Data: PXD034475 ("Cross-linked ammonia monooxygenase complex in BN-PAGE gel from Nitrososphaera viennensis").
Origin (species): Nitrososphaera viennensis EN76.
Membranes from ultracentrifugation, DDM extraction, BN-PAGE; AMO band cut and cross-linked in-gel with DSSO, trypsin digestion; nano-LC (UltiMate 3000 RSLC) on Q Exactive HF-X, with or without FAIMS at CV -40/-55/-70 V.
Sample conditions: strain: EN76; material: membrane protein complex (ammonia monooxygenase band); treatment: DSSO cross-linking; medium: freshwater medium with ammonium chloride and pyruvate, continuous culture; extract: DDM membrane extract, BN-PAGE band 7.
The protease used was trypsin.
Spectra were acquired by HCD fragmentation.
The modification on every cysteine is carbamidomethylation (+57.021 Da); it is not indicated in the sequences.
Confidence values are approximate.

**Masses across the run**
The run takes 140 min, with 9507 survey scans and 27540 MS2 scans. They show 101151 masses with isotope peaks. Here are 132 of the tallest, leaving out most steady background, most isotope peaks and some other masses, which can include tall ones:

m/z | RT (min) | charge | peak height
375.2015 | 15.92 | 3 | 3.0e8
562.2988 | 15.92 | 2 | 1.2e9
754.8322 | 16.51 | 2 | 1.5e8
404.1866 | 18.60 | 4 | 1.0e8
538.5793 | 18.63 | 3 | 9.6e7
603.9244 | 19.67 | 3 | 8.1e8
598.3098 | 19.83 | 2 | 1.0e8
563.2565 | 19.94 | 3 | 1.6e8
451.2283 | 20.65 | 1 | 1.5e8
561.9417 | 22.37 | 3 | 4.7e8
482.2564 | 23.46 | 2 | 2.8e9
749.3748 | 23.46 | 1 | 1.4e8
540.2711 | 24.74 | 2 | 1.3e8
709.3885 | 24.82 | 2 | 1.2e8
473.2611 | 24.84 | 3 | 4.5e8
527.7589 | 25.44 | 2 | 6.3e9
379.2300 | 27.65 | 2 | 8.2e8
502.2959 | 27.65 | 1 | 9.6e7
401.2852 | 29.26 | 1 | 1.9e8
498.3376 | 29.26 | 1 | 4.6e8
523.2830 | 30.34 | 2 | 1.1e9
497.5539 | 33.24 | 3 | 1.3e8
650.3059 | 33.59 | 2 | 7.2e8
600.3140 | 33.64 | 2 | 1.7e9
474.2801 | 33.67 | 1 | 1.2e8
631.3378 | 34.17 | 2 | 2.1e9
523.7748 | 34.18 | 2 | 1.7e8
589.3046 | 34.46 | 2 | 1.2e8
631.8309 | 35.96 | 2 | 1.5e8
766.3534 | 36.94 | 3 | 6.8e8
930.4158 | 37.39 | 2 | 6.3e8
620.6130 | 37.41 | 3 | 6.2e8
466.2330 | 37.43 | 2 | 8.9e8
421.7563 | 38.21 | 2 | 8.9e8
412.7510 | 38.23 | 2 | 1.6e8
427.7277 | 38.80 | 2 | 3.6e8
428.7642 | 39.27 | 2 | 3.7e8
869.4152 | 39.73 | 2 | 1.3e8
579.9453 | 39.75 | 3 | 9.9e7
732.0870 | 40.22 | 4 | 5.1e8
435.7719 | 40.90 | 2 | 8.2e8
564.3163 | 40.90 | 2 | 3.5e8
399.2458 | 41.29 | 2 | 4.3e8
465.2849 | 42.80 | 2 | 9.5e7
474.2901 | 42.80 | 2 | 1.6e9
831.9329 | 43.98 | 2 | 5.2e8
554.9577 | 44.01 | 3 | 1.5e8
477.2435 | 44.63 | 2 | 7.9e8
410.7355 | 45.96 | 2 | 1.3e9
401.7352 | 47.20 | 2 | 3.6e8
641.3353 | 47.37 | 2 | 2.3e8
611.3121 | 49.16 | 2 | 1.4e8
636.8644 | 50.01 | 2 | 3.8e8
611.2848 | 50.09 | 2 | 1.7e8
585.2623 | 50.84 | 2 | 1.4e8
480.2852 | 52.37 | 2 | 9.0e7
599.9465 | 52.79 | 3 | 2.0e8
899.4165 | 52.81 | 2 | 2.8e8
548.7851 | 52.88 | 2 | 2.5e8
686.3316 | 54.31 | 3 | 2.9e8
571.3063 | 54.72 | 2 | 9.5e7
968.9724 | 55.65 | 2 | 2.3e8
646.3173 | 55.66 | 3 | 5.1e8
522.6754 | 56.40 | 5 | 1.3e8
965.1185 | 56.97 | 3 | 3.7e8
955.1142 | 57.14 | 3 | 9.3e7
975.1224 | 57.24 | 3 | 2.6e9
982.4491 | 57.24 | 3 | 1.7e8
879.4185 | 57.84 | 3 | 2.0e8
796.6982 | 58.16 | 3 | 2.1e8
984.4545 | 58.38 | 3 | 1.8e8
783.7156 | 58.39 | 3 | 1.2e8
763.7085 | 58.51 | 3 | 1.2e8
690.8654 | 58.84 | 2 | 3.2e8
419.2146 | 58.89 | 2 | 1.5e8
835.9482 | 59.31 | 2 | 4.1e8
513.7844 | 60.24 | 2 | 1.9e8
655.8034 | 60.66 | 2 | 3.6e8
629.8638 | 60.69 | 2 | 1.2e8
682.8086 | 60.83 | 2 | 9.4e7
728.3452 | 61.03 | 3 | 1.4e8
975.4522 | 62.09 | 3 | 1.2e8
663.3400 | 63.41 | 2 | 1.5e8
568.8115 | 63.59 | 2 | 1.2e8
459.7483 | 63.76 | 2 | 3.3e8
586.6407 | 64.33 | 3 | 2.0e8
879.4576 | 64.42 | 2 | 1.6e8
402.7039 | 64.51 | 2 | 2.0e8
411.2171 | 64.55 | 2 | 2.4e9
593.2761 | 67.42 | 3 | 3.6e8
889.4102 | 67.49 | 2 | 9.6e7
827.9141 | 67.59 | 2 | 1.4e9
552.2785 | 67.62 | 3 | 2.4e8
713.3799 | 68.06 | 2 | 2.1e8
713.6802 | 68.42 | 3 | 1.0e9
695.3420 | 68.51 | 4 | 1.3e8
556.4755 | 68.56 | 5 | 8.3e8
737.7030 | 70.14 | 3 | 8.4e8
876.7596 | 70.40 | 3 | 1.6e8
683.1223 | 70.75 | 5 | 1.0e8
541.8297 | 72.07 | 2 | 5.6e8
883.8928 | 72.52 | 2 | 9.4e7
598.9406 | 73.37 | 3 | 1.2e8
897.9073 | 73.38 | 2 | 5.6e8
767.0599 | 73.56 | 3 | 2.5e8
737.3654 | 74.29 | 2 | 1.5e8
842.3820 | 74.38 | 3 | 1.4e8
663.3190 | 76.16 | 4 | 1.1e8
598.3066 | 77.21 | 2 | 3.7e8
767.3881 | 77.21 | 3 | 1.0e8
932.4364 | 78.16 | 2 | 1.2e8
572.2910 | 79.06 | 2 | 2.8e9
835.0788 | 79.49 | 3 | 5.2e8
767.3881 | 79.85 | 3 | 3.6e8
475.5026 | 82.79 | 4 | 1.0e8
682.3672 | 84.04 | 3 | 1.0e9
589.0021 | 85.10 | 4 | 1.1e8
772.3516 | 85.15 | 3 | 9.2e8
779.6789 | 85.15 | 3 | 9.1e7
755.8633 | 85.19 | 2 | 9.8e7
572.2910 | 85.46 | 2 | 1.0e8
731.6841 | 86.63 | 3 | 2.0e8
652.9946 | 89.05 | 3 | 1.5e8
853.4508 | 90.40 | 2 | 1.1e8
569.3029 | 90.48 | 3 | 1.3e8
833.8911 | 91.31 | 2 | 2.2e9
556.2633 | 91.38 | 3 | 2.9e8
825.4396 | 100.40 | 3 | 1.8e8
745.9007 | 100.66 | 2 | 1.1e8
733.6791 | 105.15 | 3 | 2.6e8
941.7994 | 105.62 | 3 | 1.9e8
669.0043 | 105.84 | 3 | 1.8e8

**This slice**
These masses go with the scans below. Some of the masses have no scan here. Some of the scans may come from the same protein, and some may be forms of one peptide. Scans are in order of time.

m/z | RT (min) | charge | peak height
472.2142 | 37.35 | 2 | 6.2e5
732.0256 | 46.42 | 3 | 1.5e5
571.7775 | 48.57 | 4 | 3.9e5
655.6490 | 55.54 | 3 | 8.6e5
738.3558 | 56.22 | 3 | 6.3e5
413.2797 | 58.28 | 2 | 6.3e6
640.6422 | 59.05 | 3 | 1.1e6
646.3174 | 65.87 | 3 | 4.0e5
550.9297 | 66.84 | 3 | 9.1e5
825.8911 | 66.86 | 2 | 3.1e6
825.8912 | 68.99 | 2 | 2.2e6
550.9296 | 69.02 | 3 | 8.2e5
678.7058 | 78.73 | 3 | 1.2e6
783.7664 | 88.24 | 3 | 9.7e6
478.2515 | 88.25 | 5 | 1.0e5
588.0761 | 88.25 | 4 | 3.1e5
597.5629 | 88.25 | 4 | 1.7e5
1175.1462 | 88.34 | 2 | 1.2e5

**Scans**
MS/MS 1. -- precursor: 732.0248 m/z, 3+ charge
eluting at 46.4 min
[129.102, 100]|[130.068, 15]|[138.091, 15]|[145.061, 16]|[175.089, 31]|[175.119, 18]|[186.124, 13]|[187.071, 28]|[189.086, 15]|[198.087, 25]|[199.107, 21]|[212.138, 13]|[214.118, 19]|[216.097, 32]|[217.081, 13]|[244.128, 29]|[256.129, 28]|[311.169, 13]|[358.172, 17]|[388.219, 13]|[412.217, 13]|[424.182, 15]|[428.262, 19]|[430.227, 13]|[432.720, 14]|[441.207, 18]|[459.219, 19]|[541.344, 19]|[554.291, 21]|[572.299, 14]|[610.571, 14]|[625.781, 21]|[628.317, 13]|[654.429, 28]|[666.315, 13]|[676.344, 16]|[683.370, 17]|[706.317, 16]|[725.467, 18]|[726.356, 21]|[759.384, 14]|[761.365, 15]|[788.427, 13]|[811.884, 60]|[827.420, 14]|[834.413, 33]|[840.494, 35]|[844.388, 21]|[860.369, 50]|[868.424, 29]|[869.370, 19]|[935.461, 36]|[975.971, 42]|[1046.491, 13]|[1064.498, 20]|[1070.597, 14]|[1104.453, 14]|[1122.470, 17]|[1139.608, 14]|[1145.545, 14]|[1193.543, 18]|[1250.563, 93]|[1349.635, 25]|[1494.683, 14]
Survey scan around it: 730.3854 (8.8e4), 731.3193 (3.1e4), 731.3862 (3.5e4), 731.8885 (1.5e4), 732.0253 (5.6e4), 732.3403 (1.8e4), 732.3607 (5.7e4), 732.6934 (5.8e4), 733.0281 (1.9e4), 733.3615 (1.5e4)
Match: SGVNTLTTAVGEETGTNT(-h2o)GKM(ox)K [0.80]; else SGVNTLTTAVGEETGT(-h2o)NTGKM(ox)K [0.05]; else none of these [0.15]
Source protein: Uncharacterized protein (NVIE_016740, A0A060HS03)
What each peak is (top candidate): 676.344 is y6, 834.413 is y8, 935.461 is y9, 1064.498 is y10, 1193.543 is y11, 1250.563 is y12, 625.781 is y12(2+), 1349.635 is y13, 761.365 is y15(2+), 811.884 is y16(2+), 868.424 is y17(2+), 975.971 is y19(2+), 145.061 is b2, 244.128 is b3, 358.172 is b4, 459.219 is b5, 572.299 is b6, 129.102 is y1-H2O, 759.384 is y7-H2O, 1046.491 is y10-H2O, 666.315 is y13-H2O(2+), 441.207 is b5-H2O, 554.291 is b6-H2O, 827.420 is b9-H2O, 726.356 is p-NH3(3+), 186.124 is int(GK), 187.071 is int(GE), 198.087 is int(NT(-h2o)), 214.118 is int(VN), 216.097 is int(NT), 430.227 is int(NTLT)

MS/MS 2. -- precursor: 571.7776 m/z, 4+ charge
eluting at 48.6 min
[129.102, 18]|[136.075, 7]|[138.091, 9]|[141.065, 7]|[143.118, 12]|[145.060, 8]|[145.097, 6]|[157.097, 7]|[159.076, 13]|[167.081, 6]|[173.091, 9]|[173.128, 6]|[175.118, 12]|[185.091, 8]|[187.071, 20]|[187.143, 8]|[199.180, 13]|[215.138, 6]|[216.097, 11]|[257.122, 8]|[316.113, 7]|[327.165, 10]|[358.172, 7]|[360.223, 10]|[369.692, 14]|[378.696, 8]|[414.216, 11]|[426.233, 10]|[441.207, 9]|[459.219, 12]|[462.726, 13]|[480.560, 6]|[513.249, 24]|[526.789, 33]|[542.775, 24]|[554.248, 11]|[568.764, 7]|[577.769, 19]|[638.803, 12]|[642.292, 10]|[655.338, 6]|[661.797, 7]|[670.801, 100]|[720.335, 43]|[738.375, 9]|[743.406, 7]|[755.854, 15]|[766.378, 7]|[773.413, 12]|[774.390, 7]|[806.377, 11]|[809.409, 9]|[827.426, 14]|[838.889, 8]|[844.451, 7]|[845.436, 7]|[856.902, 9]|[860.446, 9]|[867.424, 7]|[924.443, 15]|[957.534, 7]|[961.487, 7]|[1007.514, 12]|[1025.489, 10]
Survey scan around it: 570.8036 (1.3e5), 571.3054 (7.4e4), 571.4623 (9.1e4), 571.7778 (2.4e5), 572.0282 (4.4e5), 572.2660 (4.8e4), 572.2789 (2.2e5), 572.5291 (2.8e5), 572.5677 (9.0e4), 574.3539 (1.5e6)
Match: none found

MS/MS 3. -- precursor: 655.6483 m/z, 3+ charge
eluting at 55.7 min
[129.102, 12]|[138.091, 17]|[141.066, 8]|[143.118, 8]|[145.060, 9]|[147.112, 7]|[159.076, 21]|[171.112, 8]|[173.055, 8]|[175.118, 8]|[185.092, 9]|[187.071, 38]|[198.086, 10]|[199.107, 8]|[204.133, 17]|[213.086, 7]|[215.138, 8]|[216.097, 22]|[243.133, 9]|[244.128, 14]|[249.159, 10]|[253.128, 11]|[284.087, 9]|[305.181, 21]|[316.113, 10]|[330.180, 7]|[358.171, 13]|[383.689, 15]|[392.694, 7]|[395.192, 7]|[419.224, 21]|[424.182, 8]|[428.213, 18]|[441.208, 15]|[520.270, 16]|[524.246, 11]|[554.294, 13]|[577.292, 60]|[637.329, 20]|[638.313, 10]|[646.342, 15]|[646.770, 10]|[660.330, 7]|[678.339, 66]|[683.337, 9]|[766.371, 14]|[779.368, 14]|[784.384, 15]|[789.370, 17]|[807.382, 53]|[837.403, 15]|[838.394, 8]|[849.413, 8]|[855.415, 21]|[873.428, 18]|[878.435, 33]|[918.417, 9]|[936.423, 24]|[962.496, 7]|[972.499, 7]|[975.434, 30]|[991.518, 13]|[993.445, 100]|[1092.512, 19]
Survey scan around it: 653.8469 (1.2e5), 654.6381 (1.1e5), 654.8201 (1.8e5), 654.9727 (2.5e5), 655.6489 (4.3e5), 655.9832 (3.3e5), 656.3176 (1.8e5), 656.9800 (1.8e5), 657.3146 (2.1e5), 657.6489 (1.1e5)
Match: SGVNTLT(fo)TAVGEETGTNTGK [0.75]; else SGVNTLTT(fo)AVGEETGTNTGK [0.15]
Source protein: Uncharacterized protein (NVIE_016740, A0A060HS03)
What each peak is (top candidate): 147.112 is y1, 204.133 is y2, 305.181 is y3, 419.224 is y4, 520.270 is y5, 577.292 is y6, 678.339 is y7, 807.382 is y8, 936.423 is y9, 993.445 is y10, 1092.512 is y11, 145.060 is b2, 244.128 is b3, 358.171 is b4, 873.428 is b9, 972.499 is b10, 129.102 is y1-H2O, 660.330 is y7-H2O, 789.370 is y8-H2O, 395.192 is y8-H2O(2+), 918.417 is y9-H2O, 975.434 is y10-H2O, 441.208 is b5-H2O, 554.294 is b6-H2O, 683.337 is b7-H2O, 784.384 is b8-H2O, 855.415 is b9-H2O, 141.066 is int(TG-H2O), 143.118 is int(AV-CO), 159.076 is int(TG), 171.112 is int(AV), 187.071 is int(GE), 198.086 is int(NT-H2O), 215.138 is int(TL), 216.097 is int(NT), 243.133 is int(LT(fo)), 316.113 is int(GEE)

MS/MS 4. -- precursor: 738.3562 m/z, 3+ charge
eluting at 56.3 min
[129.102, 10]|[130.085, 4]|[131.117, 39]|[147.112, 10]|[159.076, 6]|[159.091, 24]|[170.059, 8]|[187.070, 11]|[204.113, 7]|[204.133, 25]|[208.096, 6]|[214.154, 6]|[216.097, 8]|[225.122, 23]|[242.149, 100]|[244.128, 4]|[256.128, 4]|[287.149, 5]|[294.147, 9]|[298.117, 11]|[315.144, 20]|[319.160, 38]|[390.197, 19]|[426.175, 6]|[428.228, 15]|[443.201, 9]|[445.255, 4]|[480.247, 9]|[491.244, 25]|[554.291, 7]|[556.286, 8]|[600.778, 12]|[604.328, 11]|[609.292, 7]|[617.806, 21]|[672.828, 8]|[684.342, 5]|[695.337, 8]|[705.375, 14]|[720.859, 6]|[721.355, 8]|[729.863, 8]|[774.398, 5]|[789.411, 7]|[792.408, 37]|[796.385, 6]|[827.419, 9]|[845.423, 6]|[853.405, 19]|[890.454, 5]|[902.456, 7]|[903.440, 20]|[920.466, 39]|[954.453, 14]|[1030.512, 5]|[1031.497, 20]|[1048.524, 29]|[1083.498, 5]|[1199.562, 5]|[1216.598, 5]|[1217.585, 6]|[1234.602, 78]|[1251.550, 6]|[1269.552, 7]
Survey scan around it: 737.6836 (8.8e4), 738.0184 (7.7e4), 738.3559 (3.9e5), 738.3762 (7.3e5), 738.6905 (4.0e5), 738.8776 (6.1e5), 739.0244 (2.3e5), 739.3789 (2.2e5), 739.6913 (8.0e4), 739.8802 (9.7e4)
Match: SGVNTLTTAVGEETGTN(deam)TGKM(ox)K [0.25]; else none of these [0.75]
Source protein: Uncharacterized protein (NVIE_016740, A0A060HS03), if the peptide is right
What each peak is: 147.112 is y1, 294.147 is y2, 695.337 is y6, 796.385 is y7, 853.405 is y8, 954.453 is y9, 1083.498 is y10, 1269.552 is y12, 244.128 is b3, 774.398 is b8, 129.102 is y1-H2O, 130.085 is y1-NH3, 789.411 is y8-CH4SO, 890.454 is y9-CH4SO, 1251.550 is y12-H2O, 554.291 is b6-H2O, 827.419 is b9-H2O

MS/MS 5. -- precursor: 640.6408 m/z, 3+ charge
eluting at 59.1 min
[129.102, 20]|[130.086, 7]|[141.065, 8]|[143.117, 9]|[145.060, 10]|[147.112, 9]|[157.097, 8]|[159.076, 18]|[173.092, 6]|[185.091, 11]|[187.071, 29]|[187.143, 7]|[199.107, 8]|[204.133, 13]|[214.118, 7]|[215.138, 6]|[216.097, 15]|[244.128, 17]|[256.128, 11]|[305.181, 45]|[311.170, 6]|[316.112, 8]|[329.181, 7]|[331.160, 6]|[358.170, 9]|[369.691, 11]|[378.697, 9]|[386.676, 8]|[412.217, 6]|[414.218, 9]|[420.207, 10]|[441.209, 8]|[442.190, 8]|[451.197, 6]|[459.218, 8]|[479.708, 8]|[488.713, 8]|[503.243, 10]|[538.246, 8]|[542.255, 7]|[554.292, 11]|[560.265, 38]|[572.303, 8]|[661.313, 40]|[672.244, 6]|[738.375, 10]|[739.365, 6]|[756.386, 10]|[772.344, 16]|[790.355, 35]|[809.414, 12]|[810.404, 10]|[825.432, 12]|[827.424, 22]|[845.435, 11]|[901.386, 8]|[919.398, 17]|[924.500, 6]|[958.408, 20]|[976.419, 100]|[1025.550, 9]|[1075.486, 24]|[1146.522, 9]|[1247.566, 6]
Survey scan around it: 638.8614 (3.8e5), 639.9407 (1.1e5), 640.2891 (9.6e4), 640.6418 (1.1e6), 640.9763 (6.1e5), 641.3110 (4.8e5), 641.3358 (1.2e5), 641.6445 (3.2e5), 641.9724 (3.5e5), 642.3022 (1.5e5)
Match: SGVNTLTTAVGEETGTN(-nh3)TGK [0.75]; else none of these [0.25]
Source protein: Uncharacterized protein (NVIE_016740, A0A060HS03), if the peptide is right
What each peak is: 147.112 is y1, 204.133 is y2, 305.181 is y3, 503.243 is y5, 560.265 is y6, 661.313 is y7, 331.160 is y7(2+), 790.355 is y8, 919.398 is y9, 976.419 is y10, 488.713 is y10(2+), 1075.486 is y11, 538.246 is y11(2+), 1146.522 is y12, 1247.566 is y13, 145.060 is b2, 244.128 is b3, 358.170 is b4, 459.218 is b5, 572.303 is b6, 845.435 is b9, 129.102 is y1-H2O, 130.086 is y1-NH3, 542.255 is y6-H2O, 772.344 is y8-H2O, 386.676 is y8-H2O(2+), 901.386 is y9-H2O, 451.197 is y9-H2O(2+), 958.408 is y10-H2O, 479.708 is y10-H2O(2+), 441.209 is b5-H2O, 442.190 is b5-NH3, 554.292 is b6-H2O, 756.386 is b8-H2O, 827.424 is b9-H2O, 141.065 is int(TG-H2O), 157.097 is int(GV), 159.076 is int(TG), 173.092 is int(TA), 187.071 is int(GE), 187.143 is int(TL-CO), 214.118 is int(VN), 215.138 is int(TL), 216.097 is int(NT), 311.170 is int(NTL-H2O), 316.112 is int(GEE), 329.181 is int(NTL)

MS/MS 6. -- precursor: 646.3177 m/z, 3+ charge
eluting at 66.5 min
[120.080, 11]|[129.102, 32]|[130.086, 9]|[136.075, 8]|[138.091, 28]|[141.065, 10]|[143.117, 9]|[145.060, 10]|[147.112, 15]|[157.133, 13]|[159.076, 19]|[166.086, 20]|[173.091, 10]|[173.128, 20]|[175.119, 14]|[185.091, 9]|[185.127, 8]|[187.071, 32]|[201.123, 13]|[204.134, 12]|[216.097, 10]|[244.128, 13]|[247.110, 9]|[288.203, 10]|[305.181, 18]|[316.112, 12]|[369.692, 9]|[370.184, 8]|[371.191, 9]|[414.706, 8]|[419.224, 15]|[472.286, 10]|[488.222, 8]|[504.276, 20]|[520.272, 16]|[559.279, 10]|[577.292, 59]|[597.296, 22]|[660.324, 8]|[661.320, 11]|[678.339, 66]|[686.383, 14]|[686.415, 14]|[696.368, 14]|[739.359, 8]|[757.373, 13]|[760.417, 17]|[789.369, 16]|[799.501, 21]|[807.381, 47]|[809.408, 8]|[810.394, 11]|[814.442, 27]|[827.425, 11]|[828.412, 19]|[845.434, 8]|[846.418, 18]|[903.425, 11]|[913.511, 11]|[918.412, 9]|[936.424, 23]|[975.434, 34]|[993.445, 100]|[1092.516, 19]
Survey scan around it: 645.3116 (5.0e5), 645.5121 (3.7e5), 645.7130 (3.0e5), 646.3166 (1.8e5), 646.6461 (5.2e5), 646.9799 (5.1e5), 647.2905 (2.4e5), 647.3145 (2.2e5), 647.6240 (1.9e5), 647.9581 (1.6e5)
Match: SGVNTLTTAVGEETGTNTGK [0.99]
Source protein: Uncharacterized protein (NVIE_016740, A0A060HS03)
What each peak is: 147.112 is y1, 204.134 is y2, 305.181 is y3, 419.224 is y4, 520.272 is y5, 577.292 is y6, 678.339 is y7, 807.381 is y8, 936.424 is y9, 993.445 is y10, 1092.516 is y11, 145.060 is b2, 244.128 is b3, 845.434 is b9, 129.102 is y1-H2O, 130.086 is y1-NH3, 559.279 is y6-H2O, 660.324 is y7-H2O, 661.320 is y7-NH3, 789.369 is y8-H2O, 918.412 is y9-H2O, 975.434 is y10-H2O, 488.222 is y10-H2O(2+), 757.373 is b8-NH3, 827.425 is b9-H2O, 828.412 is b9-NH3, 141.065 is int(TG-H2O), 159.076 is int(TG), 173.091 is int(TA), 187.071 is int(GE), 216.097 is int(NT), 316.112 is int(GEE)

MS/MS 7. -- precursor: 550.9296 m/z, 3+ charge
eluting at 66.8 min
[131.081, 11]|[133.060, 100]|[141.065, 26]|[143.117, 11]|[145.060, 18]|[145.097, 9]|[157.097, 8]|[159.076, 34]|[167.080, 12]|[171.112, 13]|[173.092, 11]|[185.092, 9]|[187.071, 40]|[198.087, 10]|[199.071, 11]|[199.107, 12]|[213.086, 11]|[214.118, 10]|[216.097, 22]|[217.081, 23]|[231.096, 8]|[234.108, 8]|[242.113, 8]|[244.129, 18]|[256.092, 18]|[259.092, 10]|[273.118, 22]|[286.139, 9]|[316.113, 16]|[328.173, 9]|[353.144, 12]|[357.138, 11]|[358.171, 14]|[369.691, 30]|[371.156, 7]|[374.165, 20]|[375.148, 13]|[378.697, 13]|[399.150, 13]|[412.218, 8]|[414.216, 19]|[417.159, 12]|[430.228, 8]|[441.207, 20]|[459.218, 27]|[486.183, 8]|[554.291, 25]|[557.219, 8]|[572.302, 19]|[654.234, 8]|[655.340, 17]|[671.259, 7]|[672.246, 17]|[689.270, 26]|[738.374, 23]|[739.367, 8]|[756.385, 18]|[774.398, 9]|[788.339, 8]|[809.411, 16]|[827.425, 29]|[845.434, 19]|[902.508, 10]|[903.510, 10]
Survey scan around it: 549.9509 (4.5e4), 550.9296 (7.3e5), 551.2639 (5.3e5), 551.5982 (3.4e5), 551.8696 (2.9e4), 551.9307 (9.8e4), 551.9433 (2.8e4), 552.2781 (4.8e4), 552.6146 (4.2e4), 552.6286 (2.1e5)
Compared with scan 6, this peptide measures about 286.16 Da lighter. Shared peaks include that scan's b2, b3 and b9. Shifted by that mass: scan 6's y4 to 133.060 (y1 here), y5 to 234.108 (y2 here).
Match: SGVNTLTTAVGEETGTN [0.99]
Source protein: Uncharacterized protein (NVIE_016740, A0A060HS03)
What each peak is: 133.060 is y1, 234.108 is y2, 145.060 is b2, 244.129 is b3, 358.171 is b4, 459.218 is b5, 572.302 is b6, 774.398 is b8, 845.434 is b9, 216.097 is y2-H2O, 217.081 is y2-NH3, 273.118 is y3-H2O, 374.165 is y4-H2O, 375.148 is y4-NH3, 689.270 is y7-H2O, 788.339 is y8-H2O, 441.207 is b5-H2O, 554.291 is b6-H2O, 655.340 is b7-H2O, 756.385 is b8-H2O, 827.425 is b9-H2O, 131.081 is int(TG-CO), 141.065 is int(TG-H2O), 143.117 is int(AV-CO), 145.097 is int(TA-CO), 157.097 is int(GV), 159.076 is int(TG), 171.112 is int(AV), 173.092 is int(TA), 187.071 is int(GE), 213.086 is int(ET-H2O), 214.118 is int(VN), 231.096 is int(ET), 259.092 is int(EE), 286.139 is int(VGE), 316.113 is int(GEE), 417.159 is int(GEET), 430.228 is int(NTLT)

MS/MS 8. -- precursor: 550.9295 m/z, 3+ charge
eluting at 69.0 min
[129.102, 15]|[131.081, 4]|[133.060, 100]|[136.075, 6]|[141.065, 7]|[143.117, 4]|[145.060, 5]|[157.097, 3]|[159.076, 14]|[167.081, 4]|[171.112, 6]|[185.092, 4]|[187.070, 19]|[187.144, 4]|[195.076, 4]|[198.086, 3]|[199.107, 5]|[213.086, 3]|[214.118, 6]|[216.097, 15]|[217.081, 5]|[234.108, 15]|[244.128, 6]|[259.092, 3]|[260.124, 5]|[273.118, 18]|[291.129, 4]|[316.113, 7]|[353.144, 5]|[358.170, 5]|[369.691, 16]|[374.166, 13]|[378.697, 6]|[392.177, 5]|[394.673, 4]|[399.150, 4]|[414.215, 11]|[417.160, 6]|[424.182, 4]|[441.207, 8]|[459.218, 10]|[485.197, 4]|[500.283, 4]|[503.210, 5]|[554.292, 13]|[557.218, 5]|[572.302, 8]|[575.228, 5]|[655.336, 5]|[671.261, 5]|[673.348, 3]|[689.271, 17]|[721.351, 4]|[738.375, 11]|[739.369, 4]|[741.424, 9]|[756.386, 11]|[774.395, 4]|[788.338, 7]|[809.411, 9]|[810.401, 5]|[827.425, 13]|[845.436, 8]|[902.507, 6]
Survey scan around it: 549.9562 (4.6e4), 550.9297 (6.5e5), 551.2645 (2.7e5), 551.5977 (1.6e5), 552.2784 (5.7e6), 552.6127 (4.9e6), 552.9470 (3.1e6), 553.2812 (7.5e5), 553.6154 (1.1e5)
The same precursor as scan 7, but 2 min later. Shared peaks include that scan's b3, b4, b5, b6, b8, b9, y1 and y2.
Match: SGVNTLTTAVGEETGTN [0.99]
Source protein: Uncharacterized protein (NVIE_016740, A0A060HS03)
What each peak is: 133.060 is y1, 234.108 is y2, 291.129 is y3, 392.177 is y4, 145.060 is b2, 244.128 is b3, 358.170 is b4, 459.218 is b5, 572.302 is b6, 673.348 is b7, 774.395 is b8, 845.436 is b9, 216.097 is y2-H2O, 217.081 is y2-NH3, 273.118 is y3-H2O, 374.166 is y4-H2O, 503.210 is y5-H2O, 689.271 is y7-H2O, 788.338 is y8-H2O, 441.207 is b5-H2O, 554.292 is b6-H2O, 655.336 is b7-H2O, 756.386 is b8-H2O, 827.425 is b9-H2O, 129.102 is int(GV-CO), 131.081 is int(TG-CO), 141.065 is int(TG-H2O), 143.117 is int(AV-CO), 157.097 is int(GV), 159.076 is int(TG), 171.112 is int(AV), 187.070 is int(GE), 214.118 is int(VN), 259.092 is int(EE), 260.124 is int(TGT), 316.113 is int(GEE), 417.160 is int(GEET)

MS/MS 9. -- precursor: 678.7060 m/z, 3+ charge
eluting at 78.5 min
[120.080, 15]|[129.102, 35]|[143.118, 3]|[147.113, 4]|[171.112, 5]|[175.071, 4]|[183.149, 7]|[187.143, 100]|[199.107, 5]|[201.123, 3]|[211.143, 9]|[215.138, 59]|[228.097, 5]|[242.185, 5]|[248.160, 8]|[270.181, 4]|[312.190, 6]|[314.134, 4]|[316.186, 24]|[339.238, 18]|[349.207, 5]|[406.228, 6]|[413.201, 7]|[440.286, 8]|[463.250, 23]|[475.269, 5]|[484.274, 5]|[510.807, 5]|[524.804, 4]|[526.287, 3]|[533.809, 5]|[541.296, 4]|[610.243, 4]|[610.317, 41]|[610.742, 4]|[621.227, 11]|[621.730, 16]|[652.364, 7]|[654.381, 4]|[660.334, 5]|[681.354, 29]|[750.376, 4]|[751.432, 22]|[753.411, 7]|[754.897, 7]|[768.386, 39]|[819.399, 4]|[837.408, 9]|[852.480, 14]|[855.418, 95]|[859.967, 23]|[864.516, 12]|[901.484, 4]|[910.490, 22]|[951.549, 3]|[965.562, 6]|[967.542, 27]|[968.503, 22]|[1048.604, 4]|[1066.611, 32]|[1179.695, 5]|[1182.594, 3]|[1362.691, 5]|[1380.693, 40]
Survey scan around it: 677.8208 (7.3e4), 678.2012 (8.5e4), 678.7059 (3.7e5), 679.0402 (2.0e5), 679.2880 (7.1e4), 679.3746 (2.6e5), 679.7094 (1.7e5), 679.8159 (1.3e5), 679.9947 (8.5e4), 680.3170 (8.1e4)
Match: TLTPLKPTDVLSSAFGGTTK [0.99]
Source protein: Uncharacterized protein (NVIE_016740, A0A060HS03)
What each peak is: 147.113 is y1, 248.160 is y2, 349.207 is y3, 406.228 is y4, 463.250 is y5, 610.317 is y6, 681.354 is y7, 768.386 is y8, 855.418 is y9, 968.503 is y10, 1182.594 is y12, 1380.693 is y14, 754.897 is y15(2+), 859.967 is y17(2+), 910.490 is y18(2+), 215.138 is b2, 316.186 is b3, 967.542 is b9, 484.274 is b9(2+), 1066.611 is b10, 533.809 is b10(2+), 1179.695 is b11, 129.102 is y1-H2O, 750.376 is y8-H2O, 837.408 is y9-H2O, 1362.691 is y14-H2O, 901.484 is y18-H2O(2+), 475.269 is b9-H2O(2+), 1048.604 is b10-H2O, 524.804 is b10-H2O(2+), 187.143 is a2, 171.112 is int(TP-CO), 175.071 is int(SS), 183.149 is int(PL-CO), 199.107 is int(TP), 201.123 is int(LS), 211.143 is int(PL), 242.185 is int(LK), 312.190 is int(LTP), 314.134 is int(PTD), 339.238 is int(PLK), 413.201 is int(PTDV), 440.286 is int(TPLK), 526.287 is int(PTDVL), 652.364 is int(PLKPTD), 120.080 is imm. F

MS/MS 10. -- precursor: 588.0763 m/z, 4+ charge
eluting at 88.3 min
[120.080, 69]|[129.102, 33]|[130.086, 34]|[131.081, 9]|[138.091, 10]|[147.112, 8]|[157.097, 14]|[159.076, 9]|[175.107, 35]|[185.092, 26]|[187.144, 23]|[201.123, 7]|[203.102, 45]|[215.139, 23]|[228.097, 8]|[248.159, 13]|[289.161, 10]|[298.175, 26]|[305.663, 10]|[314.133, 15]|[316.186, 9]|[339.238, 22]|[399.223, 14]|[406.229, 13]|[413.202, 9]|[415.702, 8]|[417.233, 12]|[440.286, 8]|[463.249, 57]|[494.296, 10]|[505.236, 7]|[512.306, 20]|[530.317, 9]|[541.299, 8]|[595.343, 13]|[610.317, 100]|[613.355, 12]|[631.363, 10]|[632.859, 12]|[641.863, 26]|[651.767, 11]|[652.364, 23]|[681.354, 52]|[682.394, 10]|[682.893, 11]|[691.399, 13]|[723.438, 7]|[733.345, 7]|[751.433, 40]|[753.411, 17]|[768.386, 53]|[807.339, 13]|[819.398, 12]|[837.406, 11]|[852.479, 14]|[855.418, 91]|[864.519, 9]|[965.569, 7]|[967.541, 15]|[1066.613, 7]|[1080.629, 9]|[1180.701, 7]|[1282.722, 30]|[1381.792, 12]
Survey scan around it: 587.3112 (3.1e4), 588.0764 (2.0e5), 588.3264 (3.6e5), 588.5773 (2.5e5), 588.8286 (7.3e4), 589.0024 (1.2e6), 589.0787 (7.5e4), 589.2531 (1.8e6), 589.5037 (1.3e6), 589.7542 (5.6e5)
Compared with scan 9, this peptide measures about 315.18 Da heavier. The peaks in common include that scan's y1, y2, y4, y5, y6, y7, y8 and y9. Moved by the same mass, divided by the ion's charge: scan 9's b2 to 530.317 (b5 here), b3 to 631.363 (b6 here), b9 to 1282.722 (b12 here), b9(2+) to 641.863 (b12(2+) here), b10 to 1381.792 (b13 here).
Match: TTLTLTPLKPTDVLSSAFGGTTK [0.99]
Source protein: Uncharacterized protein (NVIE_016740, A0A060HS03)
What each peak is: 147.112 is y1, 248.159 is y2, 175.107 is y3(2+), 406.229 is y4, 463.249 is y5, 610.317 is y6, 305.663 is y6(2+), 681.354 is y7, 768.386 is y8, 855.418 is y9, 541.299 is y16(3+), 203.102 is b2, 316.186 is b3, 417.233 is b4, 530.317 is b5, 631.363 is b6, 1282.722 is b12, 641.863 is b12(2+), 1381.792 is b13, 691.399 is b13(2+), 129.102 is y1-H2O, 130.086 is y1-NH3, 837.406 is y9-H2O, 185.092 is b2-H2O, 298.175 is b3-H2O, 399.223 is b4-H2O, 512.306 is b5-H2O, 613.355 is b6-H2O, 632.859 is b12-H2O(2+), 682.394 is b13-H2O(2+), 131.081 is int(SA-CO), 159.076 is int(SA), 187.144 is int(TL-CO), 201.123 is int(LS), 215.139 is int(TL), 314.133 is int(PTD), 339.238 is int(PLK), 413.202 is int(PTDV), 440.286 is int(TPLK), 652.364 is int(PLKPTD), 120.080 is imm. F, 682.893 is b13-H2O(2+)+i

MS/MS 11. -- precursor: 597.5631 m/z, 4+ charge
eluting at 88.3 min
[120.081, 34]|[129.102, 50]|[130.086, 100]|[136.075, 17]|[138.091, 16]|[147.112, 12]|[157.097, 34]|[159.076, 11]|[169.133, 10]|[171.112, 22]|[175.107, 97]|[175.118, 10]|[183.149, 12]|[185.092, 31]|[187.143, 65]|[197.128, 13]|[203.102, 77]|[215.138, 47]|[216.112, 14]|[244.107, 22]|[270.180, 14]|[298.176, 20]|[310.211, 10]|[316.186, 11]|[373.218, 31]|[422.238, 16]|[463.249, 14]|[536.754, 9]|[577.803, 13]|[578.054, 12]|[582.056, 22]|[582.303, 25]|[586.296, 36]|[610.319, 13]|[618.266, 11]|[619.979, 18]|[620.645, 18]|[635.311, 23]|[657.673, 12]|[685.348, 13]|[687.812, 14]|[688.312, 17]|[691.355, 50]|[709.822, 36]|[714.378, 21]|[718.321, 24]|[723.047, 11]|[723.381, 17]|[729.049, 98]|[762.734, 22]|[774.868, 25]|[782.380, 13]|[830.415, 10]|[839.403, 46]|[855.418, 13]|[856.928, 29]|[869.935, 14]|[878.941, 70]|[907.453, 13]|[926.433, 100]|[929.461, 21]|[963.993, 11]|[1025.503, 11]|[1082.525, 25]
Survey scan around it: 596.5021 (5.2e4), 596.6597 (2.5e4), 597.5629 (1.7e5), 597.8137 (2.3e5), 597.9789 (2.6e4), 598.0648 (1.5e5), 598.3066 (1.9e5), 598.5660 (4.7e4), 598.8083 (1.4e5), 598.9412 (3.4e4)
Against scan 10, this peptide measures about 37.95 Da heavier. The peaks in common include that scan's b2, b3, y1, y3(2+), y5, y6 and y9.
Match: TTLTLTPLKPTDVLSSAFGGTTK + a calcium ion in place of two protons (+37.947 Da) (site open) [0.90]
Source protein: Uncharacterized protein (NVIE_016740, A0A060HS03)
What each peak is: 147.112 is y1, 175.107 is y3(2+), 463.249 is y5, 610.319 is y6, 855.418 is y9, 709.822 is y14(2+), 830.415 is y16(2+), 878.941 is y17(2+), 586.296 is y17(3+), 929.461 is y18(2+), 619.979 is y18(3+), 657.673 is y19(3+), 691.355 is y20(3+), 729.049 is y21(3+), 762.734 is y22(3+), 203.102 is b2, 316.186 is b3, 129.102 is y1-H2O, 130.086 is y1-NH3, 869.935 is y17-H2O(2+), 185.092 is b2-H2O, 298.176 is b3-H2O, 159.076 is int(SA), 187.143 is int(TL-CO), 197.128 is int(TL-H2O), 215.138 is int(TL), 120.081 is imm. F

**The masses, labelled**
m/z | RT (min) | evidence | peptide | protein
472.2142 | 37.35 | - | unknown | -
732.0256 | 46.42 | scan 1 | SGVNTLTTAVGEETGTNT(-h2o)GKM(ox)K (site uncertain) | Uncharacterized protein (A0A060HS03)
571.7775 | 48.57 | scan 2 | unknown | -
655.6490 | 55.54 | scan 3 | SGVNTLT(fo)TAVGEETGTNTGK (site uncertain) | Uncharacterized protein (A0A060HS03)
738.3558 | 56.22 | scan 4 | SGVNTLTTAVGEETGTN(deam)TGKM(ox)K (only a guess) | Uncharacterized protein (A0A060HS03), if the peptide is right
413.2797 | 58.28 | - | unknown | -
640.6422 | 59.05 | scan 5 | SGVNTLTTAVGEETGTN(-nh3)TGK (uncertain) | Uncharacterized protein (A0A060HS03), if the peptide is right
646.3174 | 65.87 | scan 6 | SGVNTLTTAVGEETGTNTGK | Uncharacterized protein (A0A060HS03)
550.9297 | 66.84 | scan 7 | SGVNTLTTAVGEETGTN | Uncharacterized protein (A0A060HS03)
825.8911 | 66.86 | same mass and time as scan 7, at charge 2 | SGVNTLTTAVGEETGTN | Uncharacterized protein (A0A060HS03)
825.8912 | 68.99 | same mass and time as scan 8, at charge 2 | SGVNTLTTAVGEETGTN | Uncharacterized protein (A0A060HS03)
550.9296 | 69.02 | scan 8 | SGVNTLTTAVGEETGTN | Uncharacterized protein (A0A060HS03)
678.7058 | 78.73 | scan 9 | TLTPLKPTDVLSSAFGGTTK | Uncharacterized protein (A0A060HS03)
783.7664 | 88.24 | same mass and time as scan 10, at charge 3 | TTLTLTPLKPTDVLSSAFGGTTK | Uncharacterized protein (A0A060HS03)
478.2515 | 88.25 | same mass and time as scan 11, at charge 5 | TTLTLTPLKPTDVLSSAFGGTTK and a calcium ion in place of two protons (+37.947 Da), position not fixed by the fragments | Uncharacterized protein (A0A060HS03)
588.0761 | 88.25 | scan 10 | TTLTLTPLKPTDVLSSAFGGTTK | Uncharacterized protein (A0A060HS03)
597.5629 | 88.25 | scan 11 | TTLTLTPLKPTDVLSSAFGGTTK, carrying a calcium ion in place of two protons (+37.947 Da) at an undetermined site | Uncharacterized protein (A0A060HS03)
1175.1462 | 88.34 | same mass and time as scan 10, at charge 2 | TTLTLTPLKPTDVLSSAFGGTTK | Uncharacterized protein (A0A060HS03)

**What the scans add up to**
- Scans 1, 3, 6, 7, 8, 9, 10 and 11: 5 peptides of Uncharacterized protein (NVIE_016740, A0A060HS03). These scans cover residues 882-926 of its 1202 residues. Scans 4 and 5 may belong here too.